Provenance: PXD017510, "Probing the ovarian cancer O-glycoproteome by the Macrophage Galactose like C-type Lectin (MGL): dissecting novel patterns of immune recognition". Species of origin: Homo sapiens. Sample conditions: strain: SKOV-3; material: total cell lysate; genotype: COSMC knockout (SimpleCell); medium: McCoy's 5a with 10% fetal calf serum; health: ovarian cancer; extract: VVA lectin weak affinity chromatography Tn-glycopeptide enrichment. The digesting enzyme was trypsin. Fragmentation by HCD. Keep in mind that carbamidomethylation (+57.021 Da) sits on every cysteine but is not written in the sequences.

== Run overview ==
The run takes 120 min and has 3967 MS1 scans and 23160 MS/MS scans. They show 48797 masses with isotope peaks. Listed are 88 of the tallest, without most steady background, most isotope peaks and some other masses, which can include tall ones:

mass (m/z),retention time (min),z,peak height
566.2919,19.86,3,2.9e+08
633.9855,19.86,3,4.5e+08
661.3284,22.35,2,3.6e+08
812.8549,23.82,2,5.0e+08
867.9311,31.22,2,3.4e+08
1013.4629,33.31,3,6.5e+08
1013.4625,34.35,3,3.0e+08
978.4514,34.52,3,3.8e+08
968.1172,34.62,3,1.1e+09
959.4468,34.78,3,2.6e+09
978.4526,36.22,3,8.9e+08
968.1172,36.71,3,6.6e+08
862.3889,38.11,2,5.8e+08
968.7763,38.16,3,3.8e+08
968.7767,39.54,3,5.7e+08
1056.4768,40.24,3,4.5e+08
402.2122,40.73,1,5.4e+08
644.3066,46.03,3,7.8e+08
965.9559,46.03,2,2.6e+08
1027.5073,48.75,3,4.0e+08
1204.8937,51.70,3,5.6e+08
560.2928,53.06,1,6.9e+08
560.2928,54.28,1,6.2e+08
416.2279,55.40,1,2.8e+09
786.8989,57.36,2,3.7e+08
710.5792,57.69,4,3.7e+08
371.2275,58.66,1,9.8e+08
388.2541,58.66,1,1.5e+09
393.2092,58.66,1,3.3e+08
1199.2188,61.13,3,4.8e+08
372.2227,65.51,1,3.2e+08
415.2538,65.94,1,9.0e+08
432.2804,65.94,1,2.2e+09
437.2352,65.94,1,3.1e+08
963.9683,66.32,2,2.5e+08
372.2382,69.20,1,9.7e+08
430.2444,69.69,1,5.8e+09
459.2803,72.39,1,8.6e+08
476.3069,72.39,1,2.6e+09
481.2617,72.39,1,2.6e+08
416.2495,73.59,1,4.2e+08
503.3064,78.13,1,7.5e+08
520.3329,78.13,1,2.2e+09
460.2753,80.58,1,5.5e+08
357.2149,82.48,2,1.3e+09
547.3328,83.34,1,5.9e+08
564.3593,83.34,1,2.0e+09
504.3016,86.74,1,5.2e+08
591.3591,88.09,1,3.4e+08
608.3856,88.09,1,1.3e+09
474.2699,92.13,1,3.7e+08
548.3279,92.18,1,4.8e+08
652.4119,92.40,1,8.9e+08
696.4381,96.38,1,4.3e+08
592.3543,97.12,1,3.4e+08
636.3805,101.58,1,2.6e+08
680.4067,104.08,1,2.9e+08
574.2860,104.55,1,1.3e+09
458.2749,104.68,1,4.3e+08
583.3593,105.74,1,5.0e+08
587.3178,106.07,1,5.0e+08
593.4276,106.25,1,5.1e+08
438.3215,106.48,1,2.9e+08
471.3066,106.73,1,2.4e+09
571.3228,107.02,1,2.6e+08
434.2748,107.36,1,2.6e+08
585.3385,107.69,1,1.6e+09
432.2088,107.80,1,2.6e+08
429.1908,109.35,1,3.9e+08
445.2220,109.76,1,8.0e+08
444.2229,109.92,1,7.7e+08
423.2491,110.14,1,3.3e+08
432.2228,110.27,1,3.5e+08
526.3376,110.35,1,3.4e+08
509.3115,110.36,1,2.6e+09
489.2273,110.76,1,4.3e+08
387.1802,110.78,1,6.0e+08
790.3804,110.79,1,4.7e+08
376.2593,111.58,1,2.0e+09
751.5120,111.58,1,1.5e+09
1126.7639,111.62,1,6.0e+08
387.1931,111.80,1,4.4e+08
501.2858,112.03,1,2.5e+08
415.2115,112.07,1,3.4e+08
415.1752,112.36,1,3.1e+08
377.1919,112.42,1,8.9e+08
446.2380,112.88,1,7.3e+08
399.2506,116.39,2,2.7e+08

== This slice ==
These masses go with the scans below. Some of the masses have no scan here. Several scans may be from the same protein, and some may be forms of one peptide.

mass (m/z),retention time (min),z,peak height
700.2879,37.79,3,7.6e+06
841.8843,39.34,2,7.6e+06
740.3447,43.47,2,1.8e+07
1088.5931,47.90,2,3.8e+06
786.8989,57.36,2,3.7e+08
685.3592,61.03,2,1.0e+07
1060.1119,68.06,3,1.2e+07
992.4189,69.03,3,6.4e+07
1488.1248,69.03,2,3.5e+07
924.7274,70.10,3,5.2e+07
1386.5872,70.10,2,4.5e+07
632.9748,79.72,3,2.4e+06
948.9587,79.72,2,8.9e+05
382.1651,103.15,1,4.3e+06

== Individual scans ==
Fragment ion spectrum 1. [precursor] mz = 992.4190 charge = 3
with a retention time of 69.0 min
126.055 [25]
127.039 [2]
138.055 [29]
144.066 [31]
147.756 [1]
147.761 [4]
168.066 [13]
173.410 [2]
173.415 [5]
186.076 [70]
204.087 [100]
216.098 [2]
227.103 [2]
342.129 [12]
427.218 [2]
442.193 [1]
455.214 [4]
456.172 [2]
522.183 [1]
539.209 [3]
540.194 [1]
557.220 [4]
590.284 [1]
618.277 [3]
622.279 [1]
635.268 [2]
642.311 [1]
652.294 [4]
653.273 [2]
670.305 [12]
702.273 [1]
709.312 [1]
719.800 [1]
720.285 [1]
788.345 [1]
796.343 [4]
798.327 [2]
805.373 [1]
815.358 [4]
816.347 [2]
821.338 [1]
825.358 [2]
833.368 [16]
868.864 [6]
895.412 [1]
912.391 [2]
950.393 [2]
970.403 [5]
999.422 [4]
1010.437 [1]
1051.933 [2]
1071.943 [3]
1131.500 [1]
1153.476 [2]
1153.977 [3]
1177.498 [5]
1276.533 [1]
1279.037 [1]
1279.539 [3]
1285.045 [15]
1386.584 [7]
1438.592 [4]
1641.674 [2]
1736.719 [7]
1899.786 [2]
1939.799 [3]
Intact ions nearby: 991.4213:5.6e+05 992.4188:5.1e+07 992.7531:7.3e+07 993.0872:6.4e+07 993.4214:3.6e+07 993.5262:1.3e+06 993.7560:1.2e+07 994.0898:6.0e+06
First choice: TNPEDIYPSNPTDDDVSSGSSSER with O-linked sugar of composition HexNAc2 (+406.159 Da) (unlocalised)
Match confidence: 90%
Peak identities:
| m/z | ion |
|---|---|
| 204.087 | ox HexNAc |
| 186.076 | ox HexNAc-H2O |
| 144.066 | ox HexNAc fragment |
| 138.055 | ox HexNAc fragment |
| 833.368 | b7 |
| 1285.045 | Y0++ |
| 168.066 | ox HexNAc-2H2O |
| 342.129 | int PED |
| 670.305 | b6 |
| 1386.584 | Y1++ |
| 1736.719 | y17 |
| 868.864 | y17++ |
| 1177.498 | y22++ |
| 815.358 | b7-H2O |
| 455.214 | int PEDI |
| 652.294 | b6-H2O |
| 1438.592 | y14 |
| 557.220 | b5 |
| 796.343 | y8 |
| 539.209 | b5-H2O |
| 618.277 | int PEDIY |
| 216.098 | b2 |
| 653.273 | b6-NH3 |
| 950.393 | y18++ |
| 1899.786 | y18 |
| 816.347 | b7-NH3 |
| 456.172 | int NPED |
| 227.103 | int PE |
| 1131.500 | b10 |
| 642.311 | a6 |
| 709.312 | y7 |
| 805.373 | a7 |
| 622.279 | y6 |
| 719.800 | y14++ |
| 895.412 | y9 |
| 540.194 | b5-NH3 |
| 442.193 | b4 |
| 1010.437 | y10 |

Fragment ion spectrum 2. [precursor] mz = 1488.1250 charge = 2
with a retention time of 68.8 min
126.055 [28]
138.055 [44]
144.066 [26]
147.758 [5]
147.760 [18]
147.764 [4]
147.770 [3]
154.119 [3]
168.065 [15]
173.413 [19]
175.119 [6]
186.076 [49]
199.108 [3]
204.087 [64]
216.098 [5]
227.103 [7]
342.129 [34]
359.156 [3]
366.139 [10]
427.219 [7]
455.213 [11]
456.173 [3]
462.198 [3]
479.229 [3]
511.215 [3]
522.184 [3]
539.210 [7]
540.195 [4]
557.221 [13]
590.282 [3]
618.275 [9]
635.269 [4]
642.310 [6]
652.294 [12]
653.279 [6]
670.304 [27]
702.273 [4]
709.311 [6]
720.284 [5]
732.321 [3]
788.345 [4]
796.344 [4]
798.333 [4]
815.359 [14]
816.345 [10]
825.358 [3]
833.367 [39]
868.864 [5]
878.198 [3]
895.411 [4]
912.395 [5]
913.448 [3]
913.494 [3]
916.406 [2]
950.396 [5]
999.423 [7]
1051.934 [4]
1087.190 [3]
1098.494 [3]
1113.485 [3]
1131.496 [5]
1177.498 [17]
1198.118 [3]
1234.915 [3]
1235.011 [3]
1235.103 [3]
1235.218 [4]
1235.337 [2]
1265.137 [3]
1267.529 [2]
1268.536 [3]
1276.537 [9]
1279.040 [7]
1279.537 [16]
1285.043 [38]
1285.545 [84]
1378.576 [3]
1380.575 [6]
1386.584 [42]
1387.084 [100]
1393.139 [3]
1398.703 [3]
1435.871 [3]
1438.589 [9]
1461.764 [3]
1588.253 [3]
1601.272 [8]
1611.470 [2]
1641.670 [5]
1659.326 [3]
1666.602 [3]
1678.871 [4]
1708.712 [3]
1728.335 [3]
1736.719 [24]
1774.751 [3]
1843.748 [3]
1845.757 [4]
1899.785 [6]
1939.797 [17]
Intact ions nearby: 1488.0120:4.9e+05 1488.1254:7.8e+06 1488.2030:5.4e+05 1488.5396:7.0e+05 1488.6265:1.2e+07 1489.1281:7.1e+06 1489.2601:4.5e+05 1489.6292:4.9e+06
First choice: TNPEDIYPSNPT[HexNAc]DDDVSSGSSS[HexNAc]ER
Match confidence: 10%
Competing matches: TNPEDIYPSNPT[HexNAc]DDDVSSGSS[HexNAc]SER [10%]; TNPEDIYPSNPT[HexNAc]DDDVSSGS[HexNAc]SSER [10%]; something unlisted [70%]
These differ only in where the modification sits.
Peak identities, assuming the first:
| m/z | ion |
|---|---|
| 833.367 | b7 |
| 670.304 | b6 |
| 815.359 | b7-H2O |
| 557.221 | b5 |
| 652.294 | b6-H2O |
| 816.345 | b7-NH3 |
| 539.210 | b5-H2O |
| 999.423 | y8 |
| 642.310 | a6 |
| 653.279 | b6-NH3 |
| 1380.575 | y22++ |
| 175.119 | y1 |
| 912.395 | y7 |
| 216.098 | b2 |
| 1131.496 | b10 |
| 540.195 | b5-NH3 |
| 1098.494 | y9 |
| 1113.485 | b10-H2O |
| 825.358 | y6 |
| 1267.529 | y20++ |

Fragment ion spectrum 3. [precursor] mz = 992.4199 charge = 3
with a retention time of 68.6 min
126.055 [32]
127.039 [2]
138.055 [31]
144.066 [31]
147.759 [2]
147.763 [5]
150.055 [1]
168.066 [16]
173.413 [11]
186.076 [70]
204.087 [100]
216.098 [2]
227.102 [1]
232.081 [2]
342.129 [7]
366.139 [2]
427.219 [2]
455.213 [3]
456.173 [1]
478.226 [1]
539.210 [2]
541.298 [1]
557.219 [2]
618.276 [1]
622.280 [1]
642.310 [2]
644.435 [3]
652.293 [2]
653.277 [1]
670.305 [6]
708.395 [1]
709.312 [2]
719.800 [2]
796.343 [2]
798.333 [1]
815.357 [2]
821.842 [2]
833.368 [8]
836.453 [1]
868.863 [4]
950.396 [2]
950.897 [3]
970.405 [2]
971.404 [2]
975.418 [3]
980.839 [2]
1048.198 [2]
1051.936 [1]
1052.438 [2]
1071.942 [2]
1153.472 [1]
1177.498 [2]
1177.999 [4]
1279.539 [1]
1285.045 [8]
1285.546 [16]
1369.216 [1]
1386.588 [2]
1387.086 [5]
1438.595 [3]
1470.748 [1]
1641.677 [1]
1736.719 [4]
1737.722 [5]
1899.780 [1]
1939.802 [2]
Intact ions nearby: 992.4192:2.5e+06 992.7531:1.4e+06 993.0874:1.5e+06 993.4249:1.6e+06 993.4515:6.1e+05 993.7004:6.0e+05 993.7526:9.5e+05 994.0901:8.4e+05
First choice: TNPEDIYPS[HexNAc]N[HexNAc]PTDDDVSSGSSSER
Match confidence: 30%
Competing matches: something unlisted [70%]
Peak identities:
| m/z | ion |
|---|---|
| 833.368 | b7 |
| 670.305 | b6 |
| 1438.595 | y14 |
| 557.219 | b5 |
| 796.343 | y8 |
| 815.357 | b7-H2O |
| 652.293 | b6-H2O |
| 1071.942 | y17++ |
| 539.210 | b5-H2O |
| 216.098 | b2 |
| 642.310 | a6 |
| 709.312 | y7 |
| 719.800 | y14++ |
| 622.280 | y6 |
| 653.277 | b6-NH3 |
| 1153.472 | y18++ |
| 478.226 | y4 |

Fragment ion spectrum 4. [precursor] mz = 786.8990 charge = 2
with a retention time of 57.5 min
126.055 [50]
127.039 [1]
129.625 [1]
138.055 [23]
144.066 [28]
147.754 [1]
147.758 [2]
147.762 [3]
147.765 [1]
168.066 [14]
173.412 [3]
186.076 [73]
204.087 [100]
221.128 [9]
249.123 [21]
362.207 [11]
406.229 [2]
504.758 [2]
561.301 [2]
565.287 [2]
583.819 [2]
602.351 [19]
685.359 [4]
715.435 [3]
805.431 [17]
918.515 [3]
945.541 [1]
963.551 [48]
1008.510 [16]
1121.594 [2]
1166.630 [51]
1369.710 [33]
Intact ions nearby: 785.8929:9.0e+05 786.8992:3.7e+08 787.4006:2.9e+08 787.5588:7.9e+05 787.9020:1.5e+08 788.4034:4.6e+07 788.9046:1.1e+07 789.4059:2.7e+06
First choice: no confident match

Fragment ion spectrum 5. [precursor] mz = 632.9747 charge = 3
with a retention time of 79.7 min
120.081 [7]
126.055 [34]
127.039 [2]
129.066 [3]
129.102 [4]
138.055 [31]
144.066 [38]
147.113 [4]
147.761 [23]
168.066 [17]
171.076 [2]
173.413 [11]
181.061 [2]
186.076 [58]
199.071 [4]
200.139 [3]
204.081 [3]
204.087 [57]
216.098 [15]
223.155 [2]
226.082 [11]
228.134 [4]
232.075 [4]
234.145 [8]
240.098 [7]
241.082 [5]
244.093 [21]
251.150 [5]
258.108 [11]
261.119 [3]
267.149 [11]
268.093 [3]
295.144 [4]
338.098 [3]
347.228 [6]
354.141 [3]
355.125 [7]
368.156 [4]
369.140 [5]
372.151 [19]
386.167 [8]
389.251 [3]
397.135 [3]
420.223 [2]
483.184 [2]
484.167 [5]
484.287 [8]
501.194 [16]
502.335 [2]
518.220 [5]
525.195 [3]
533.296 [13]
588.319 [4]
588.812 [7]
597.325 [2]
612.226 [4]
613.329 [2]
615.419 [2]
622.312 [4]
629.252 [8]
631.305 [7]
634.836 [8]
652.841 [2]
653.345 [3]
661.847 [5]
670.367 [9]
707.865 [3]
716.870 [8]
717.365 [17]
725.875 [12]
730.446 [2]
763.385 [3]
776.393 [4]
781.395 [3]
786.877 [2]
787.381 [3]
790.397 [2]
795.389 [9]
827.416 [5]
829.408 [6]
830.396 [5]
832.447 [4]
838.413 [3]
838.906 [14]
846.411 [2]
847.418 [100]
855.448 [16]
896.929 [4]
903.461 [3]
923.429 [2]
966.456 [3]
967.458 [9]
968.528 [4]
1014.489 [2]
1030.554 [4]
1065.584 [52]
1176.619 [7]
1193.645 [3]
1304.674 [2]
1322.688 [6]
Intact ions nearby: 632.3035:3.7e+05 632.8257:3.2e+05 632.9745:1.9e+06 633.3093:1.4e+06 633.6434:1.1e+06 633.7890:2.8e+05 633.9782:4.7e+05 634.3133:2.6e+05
First choice: NEQEQPLGQWHLS[Glycan:O-HexNAc1]K
Match confidence: 90%
Peak identities:
| m/z | ion |
|---|---|
| 847.418 | Y0++ |
| 186.076 | ox HexNAc-H2O |
| 204.087 | ox HexNAc |
| 1065.584 | y9 |
| 144.066 | ox HexNAc fragment |
| 138.055 | ox HexNAc fragment |
| 244.093 | b2 |
| 372.151 | b3 |
| 717.365 | y12-NH3++ |
| 168.066 | ox HexNAc-2H2O |
| 855.448 | y7 |
| 501.194 | b4 |
| 216.098 | a2 |
| 533.296 | y9++ |
| 725.875 | y12++ |
| 226.082 | b2-H2O |
| 258.108 | int EQ |
| 670.367 | y5 |
| 484.287 | y4 |
| 716.870 | y12-H2O++ |
| 234.145 | y2 |
| 386.167 | int QEQ |
| 629.252 | b5 |
| 240.098 | int EQ-H2O |
| 1176.619 | y10-NH3 |
| 588.812 | y10-NH3++ |
| 355.125 | b3-NH3 |
| 1322.688 | y11 |
| 347.228 | y3 |
| 661.847 | y11++ |
| 251.150 | int HL |
| 484.167 | b4-NH3 |
| 612.226 | b5-NH3 |
| 147.113 | y1 |
| 368.156 | int QEQ-H2O |
| 968.528 | y8 |
| 129.102 | y1-H2O |
| 588.319 | y10-H2O++ |
| 838.413 | y7-NH3 |
| 354.141 | b3-H2O |
| 653.345 | y5-NH3 |
| 1193.645 | y10 |
| 781.395 | y6-NH3 |
| 790.397 | y13++ |
| 1304.674 | y11-H2O |
| 652.841 | y11-H2O++ |
| 483.184 | b4-H2O |
| 223.155 | int HL-CO |
| 597.325 | y10++ |

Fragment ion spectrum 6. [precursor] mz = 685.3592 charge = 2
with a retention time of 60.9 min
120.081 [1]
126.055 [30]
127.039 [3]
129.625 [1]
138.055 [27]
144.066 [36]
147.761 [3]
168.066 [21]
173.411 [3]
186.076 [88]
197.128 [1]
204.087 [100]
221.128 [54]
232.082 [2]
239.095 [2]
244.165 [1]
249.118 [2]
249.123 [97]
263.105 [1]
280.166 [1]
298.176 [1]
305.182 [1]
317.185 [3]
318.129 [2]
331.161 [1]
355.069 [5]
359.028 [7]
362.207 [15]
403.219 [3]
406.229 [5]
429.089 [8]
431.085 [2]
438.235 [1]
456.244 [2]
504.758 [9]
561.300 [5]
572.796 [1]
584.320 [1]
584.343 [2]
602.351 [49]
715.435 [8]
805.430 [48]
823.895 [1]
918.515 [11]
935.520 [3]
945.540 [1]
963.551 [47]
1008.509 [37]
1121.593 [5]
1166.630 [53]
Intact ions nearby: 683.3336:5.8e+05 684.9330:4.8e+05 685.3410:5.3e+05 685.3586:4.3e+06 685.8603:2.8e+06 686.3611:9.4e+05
First choice: TFIPVTSAK + O-linked sugar of composition HexNAc2 (+406.159 Da) (site open)
Match confidence: 90%
Peak identities:
| m/z | ion |
|---|---|
| 204.087 | ox HexNAc |
| 249.123 | b2 |
| 186.076 | ox HexNAc-H2O |
| 221.128 | a2 |
| 1166.630 | Y1 |
| 602.351 | y6 |
| 963.551 | Y0 |
| 144.066 | ox HexNAc fragment |
| 138.055 | ox HexNAc fragment |
| 168.066 | ox HexNAc-2H2O |
| 362.207 | b3 |
| 715.435 | y7 |
| 406.229 | y4 |
| 456.244 | int PVTSA |
| 584.343 | y6-H2O |
| 298.176 | int PVT |
| 305.182 | y3 |
| 120.081 | immonium F |
| 280.166 | int PVT-H2O |
| 197.128 | int PV |

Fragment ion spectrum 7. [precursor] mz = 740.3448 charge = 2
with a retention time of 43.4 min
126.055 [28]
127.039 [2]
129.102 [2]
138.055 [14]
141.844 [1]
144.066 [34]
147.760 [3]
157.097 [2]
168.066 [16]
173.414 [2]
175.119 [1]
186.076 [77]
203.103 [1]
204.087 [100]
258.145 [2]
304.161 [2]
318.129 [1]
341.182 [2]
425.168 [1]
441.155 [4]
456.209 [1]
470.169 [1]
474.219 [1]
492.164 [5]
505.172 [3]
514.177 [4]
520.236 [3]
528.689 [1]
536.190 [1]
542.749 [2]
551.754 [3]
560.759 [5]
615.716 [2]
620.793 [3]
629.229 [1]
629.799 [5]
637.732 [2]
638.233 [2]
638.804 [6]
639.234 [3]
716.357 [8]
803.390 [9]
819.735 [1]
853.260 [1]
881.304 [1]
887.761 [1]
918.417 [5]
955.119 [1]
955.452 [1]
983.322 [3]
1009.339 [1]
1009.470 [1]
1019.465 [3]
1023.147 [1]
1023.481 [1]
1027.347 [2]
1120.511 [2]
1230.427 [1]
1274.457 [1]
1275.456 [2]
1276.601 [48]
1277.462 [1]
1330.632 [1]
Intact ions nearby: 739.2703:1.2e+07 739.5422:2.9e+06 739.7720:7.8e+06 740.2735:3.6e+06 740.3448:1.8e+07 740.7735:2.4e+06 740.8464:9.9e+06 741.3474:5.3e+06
First choice: GVTTDSPVSEER, carrying O-linked sugar of composition HexNAc1 (+203.079 Da) at an undetermined site
Match confidence: 90%
Peak identities:
| m/z | ion |
|---|---|
| 204.087 | ox HexNAc |
| 186.076 | ox HexNAc-H2O |
| 1276.601 | Y0 |
| 144.066 | ox HexNAc fragment |
| 168.066 | ox HexNAc-2H2O |
| 138.055 | ox HexNAc fragment |
| 803.390 | y7 |
| 716.357 | y6 |
| 638.804 | Y0++ |
| 560.759 | y10++ |
| 918.417 | y8 |
| 1019.465 | y9 |
| 520.236 | y4 |
| 551.754 | y10-H2O++ |
| 341.182 | b4-H2O |
| 258.145 | b3 |
| 304.161 | y2 |
| 157.097 | b2 |
| 1120.511 | y10 |
| 129.102 | a2 |
| 175.119 | y1 |
| 456.209 | b5-H2O |
| 474.219 | b5 |
| 203.103 | int TT |
| 318.129 | int TTD |

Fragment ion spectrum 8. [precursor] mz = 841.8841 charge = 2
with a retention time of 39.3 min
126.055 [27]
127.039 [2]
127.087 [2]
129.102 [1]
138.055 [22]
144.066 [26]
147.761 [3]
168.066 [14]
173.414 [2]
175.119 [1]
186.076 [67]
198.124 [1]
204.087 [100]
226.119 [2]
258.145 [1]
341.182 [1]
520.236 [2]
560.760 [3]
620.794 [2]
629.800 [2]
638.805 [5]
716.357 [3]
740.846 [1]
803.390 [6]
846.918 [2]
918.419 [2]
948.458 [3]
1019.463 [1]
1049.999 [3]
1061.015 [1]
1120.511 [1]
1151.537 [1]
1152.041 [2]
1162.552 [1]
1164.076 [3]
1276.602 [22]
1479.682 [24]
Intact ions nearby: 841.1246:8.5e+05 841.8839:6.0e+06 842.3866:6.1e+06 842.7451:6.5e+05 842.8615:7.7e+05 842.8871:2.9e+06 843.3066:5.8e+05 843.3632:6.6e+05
First choice: GVTTDSPVSEER with O-linked sugar of composition HexNAc2 (+406.159 Da) (unlocalised)
Match confidence: 90%
Peak identities:
| m/z | ion |
|---|---|
| 204.087 | ox HexNAc |
| 186.076 | ox HexNAc-H2O |
| 144.066 | ox HexNAc fragment |
| 1479.682 | Y1 |
| 138.055 | ox HexNAc fragment |
| 1276.602 | Y0 |
| 168.066 | ox HexNAc-2H2O |
| 803.390 | y7 |
| 638.805 | Y0++ |
| 716.357 | y6 |
| 560.760 | y10++ |
| 918.419 | y8 |
| 520.236 | y4 |
| 258.145 | b3 |
| 1019.463 | y9 |
| 175.119 | y1 |
| 129.102 | a2 |
| 341.182 | b4-H2O |
| 1120.511 | y10 |

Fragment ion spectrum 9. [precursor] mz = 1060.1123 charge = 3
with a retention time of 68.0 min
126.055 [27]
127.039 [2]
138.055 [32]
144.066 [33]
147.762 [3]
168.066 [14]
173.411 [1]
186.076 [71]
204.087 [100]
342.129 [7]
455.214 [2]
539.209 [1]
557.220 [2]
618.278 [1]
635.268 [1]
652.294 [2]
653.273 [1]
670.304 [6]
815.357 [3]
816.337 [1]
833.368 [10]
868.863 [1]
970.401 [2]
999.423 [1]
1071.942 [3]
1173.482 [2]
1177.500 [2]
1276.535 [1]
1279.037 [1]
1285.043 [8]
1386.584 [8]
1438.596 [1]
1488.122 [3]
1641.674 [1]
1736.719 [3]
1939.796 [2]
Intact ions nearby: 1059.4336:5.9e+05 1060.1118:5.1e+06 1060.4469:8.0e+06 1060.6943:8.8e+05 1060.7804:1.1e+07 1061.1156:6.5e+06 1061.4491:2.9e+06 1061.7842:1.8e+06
First choice: unassigned

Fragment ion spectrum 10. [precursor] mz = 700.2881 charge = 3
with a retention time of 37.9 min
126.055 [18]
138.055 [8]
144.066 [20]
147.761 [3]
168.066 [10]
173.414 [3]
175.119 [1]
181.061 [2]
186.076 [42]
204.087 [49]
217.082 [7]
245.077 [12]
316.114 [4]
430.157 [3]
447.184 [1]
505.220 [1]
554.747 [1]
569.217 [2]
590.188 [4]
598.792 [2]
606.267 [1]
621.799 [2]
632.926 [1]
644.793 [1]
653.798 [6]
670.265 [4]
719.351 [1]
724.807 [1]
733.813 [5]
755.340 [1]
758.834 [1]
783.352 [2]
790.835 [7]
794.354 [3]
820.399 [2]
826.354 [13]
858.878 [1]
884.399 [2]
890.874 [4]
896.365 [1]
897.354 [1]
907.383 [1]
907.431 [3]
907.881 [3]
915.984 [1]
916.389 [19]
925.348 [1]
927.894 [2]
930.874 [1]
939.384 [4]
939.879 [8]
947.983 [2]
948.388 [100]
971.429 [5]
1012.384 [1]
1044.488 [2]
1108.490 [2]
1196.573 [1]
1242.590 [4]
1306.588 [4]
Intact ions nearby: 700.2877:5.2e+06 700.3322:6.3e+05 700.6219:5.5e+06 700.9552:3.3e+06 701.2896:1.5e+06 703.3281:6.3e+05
First choice: DEANCPTHSTLTCM[Oxidation]SR with O-linked sugar of composition HexNAc1 (+203.079 Da); the site is not settled
Match confidence: 90%
Peak identities:
| m/z | ion |
|---|---|
| 948.388 | Y0++ |
| 204.087 | ox HexNAc |
| 186.076 | ox HexNAc-H2O |
| 144.066 | ox HexNAc fragment |
| 826.354 | y14++ |
| 245.077 | b2 |
| 168.066 | ox HexNAc-2H2O |
| 138.055 | ox HexNAc fragment |
| 217.082 | a2 |
| 790.835 | y13++ |
| 653.798 | y11++ |
| 733.813 | y12++ |
| 971.429 | y8 |
| 316.114 | b3 |
| 1306.588 | y11 |
| 890.874 | y15++ |
| 590.188 | b5 |
| 670.265 | y5 |
| 1242.590 | y11-CH4SO |
| 794.354 | y14-CH4SO++ |
| 430.157 | b4 |
| 907.431 | y8-CH4SO |
| 884.399 | y7 |
| 569.217 | y4 |
| 820.399 | y7-CH4SO |
| 1108.490 | y9 |
| 621.799 | y11-CH4SO++ |
| 1044.488 | y9-CH4SO |
| 783.352 | y6 |
| 606.267 | y5-CH4SO |
| 925.348 | b8 |
| 554.747 | y9++ |
| 724.807 | y12-H2O++ |
| 897.354 | a8 |
| 175.119 | y1 |
| 858.878 | y15-CH4SO++ |
| 719.351 | y6-CH4SO |
| 758.834 | y13-CH4SO++ |
| 505.220 | y4-CH4SO |
| 1012.384 | b9 |
| 644.793 | y11-H2O++ |

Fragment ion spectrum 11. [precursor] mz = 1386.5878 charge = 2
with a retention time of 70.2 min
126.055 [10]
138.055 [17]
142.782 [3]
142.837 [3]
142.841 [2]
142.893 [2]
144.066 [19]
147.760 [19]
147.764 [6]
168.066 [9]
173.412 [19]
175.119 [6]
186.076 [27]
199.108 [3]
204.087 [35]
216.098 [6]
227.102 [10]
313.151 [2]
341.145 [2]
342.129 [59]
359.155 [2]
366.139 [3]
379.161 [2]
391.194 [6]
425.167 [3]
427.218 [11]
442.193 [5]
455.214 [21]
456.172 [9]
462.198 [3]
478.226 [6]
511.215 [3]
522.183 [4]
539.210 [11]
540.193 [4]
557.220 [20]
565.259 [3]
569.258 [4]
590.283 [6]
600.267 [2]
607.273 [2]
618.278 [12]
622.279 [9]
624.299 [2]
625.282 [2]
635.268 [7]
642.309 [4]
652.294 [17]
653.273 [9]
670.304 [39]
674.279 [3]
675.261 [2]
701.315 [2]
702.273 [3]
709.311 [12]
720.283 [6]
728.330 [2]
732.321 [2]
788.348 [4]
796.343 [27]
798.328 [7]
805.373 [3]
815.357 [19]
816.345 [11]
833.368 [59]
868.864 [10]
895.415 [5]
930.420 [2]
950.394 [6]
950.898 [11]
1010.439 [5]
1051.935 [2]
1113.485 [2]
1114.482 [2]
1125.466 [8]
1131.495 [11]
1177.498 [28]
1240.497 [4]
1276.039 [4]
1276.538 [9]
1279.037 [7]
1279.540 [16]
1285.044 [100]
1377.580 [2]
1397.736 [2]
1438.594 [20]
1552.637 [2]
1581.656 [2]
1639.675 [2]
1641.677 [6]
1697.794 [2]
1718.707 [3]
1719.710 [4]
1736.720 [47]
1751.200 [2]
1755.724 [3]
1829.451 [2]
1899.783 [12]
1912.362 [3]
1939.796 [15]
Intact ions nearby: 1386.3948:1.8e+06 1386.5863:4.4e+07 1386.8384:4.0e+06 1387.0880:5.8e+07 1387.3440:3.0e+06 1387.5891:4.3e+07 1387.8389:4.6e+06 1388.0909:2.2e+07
First choice: TNPEDIYPSNPT[HexNAc]DDDVSSGSSSER
Match confidence: 85%
Competing matches: something unlisted [15%]
Peak identities:
| m/z | ion |
|---|---|
| 833.368 | b7 |
| 342.129 | int PED |
| 670.304 | b6 |
| 796.343 | y8 |
| 455.214 | int PEDI |
| 557.220 | b5 |
| 815.357 | b7-H2O |
| 652.294 | b6-H2O |
| 1279.540 | y22++ iso1 |
| 1939.796 | y17 |
| 618.278 | int PEDIY |
| 709.311 | y7 |
| 1131.495 | b10 |
| 539.210 | b5-H2O |
| 816.345 | b7-NH3 |
| 622.279 | y6 |
| 653.273 | b6-NH3 |
| 456.172 | int NPED |
| 1125.466 | y11 |
| 1279.037 | y22++ |
| 175.119 | y1 |
| 216.098 | b2 |
| 1641.677 | y14 |
| 391.194 | y3 |
| 478.226 | y4 |
| 895.415 | y9 |
| 442.193 | b4 |
| 1010.439 | y10 |
| 1240.497 | y12 |
| 642.309 | a6 |
| 540.193 | b5-NH3 |
| 425.167 | b4-NH3 |
| 805.373 | a7 |
| 565.259 | y5 |
| 1755.724 | y15 |
| 462.198 | int YPSN |
| 1114.482 | b10-H2O iso1 |
| 1113.485 | b10-H2O |
| 341.145 | int NPE |
| 1051.935 | y18++ |
| 1377.580 | precursor-H2O++ |
| 930.420 | b8 |
| 313.151 | b3 |

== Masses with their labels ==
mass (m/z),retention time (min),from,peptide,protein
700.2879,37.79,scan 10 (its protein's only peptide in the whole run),DEANCPTHSTLTCM[Oxidation]SR + O-linked sugar of composition HexNAc1 (+203.079 Da) (site open),SORL1 (rests on one peptide)
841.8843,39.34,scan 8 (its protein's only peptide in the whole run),GVTTDSPVSEER with O-linked sugar of composition HexNAc2 (+406.159 Da) (unlocalised),LTBP3 (rests on one peptide)
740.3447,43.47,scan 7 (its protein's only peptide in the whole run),GVTTDSPVSEER with O-linked sugar of composition HexNAc1 (+203.079 Da) (unlocalised),LTBP3 (rests on one peptide)
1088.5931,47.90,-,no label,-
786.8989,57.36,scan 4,no label,-
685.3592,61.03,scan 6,TFIPVTSAK with O-linked sugar of composition HexNAc2 (+406.159 Da) (unlocalised),CD44
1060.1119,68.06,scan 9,no label,-
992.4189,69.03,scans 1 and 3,"TNPEDIYPSNPTDDDVSSGSSSER plus O-linked sugar of composition HexNAc2 (+406.159 Da), site not determined",CD44
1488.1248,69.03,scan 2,TNPEDIYPSNPT[HexNAc]DDDVSSGSSS[HexNAc]ER (only a guess),"CD44, if the peptide is right"
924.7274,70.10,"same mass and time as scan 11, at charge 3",TNPEDIYPSNPT[HexNAc]DDDVSSGSSSER,CD44
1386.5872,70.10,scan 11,TNPEDIYPSNPT[HexNAc]DDDVSSGSSSER,CD44
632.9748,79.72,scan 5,NEQEQPLGQWHLS[Glycan:O-HexNAc1]K,QSOX1
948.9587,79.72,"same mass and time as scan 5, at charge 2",NEQEQPLGQWHLS[Glycan:O-HexNAc1]K,QSOX1
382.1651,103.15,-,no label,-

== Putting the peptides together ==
- Scans 1, 6 and 11: 2 peptides of CD44 antigen (CD44, P16070). These scans cover residues 163-186 and 572-580 of its 742 residues. Scans 2 and 3 may belong here too.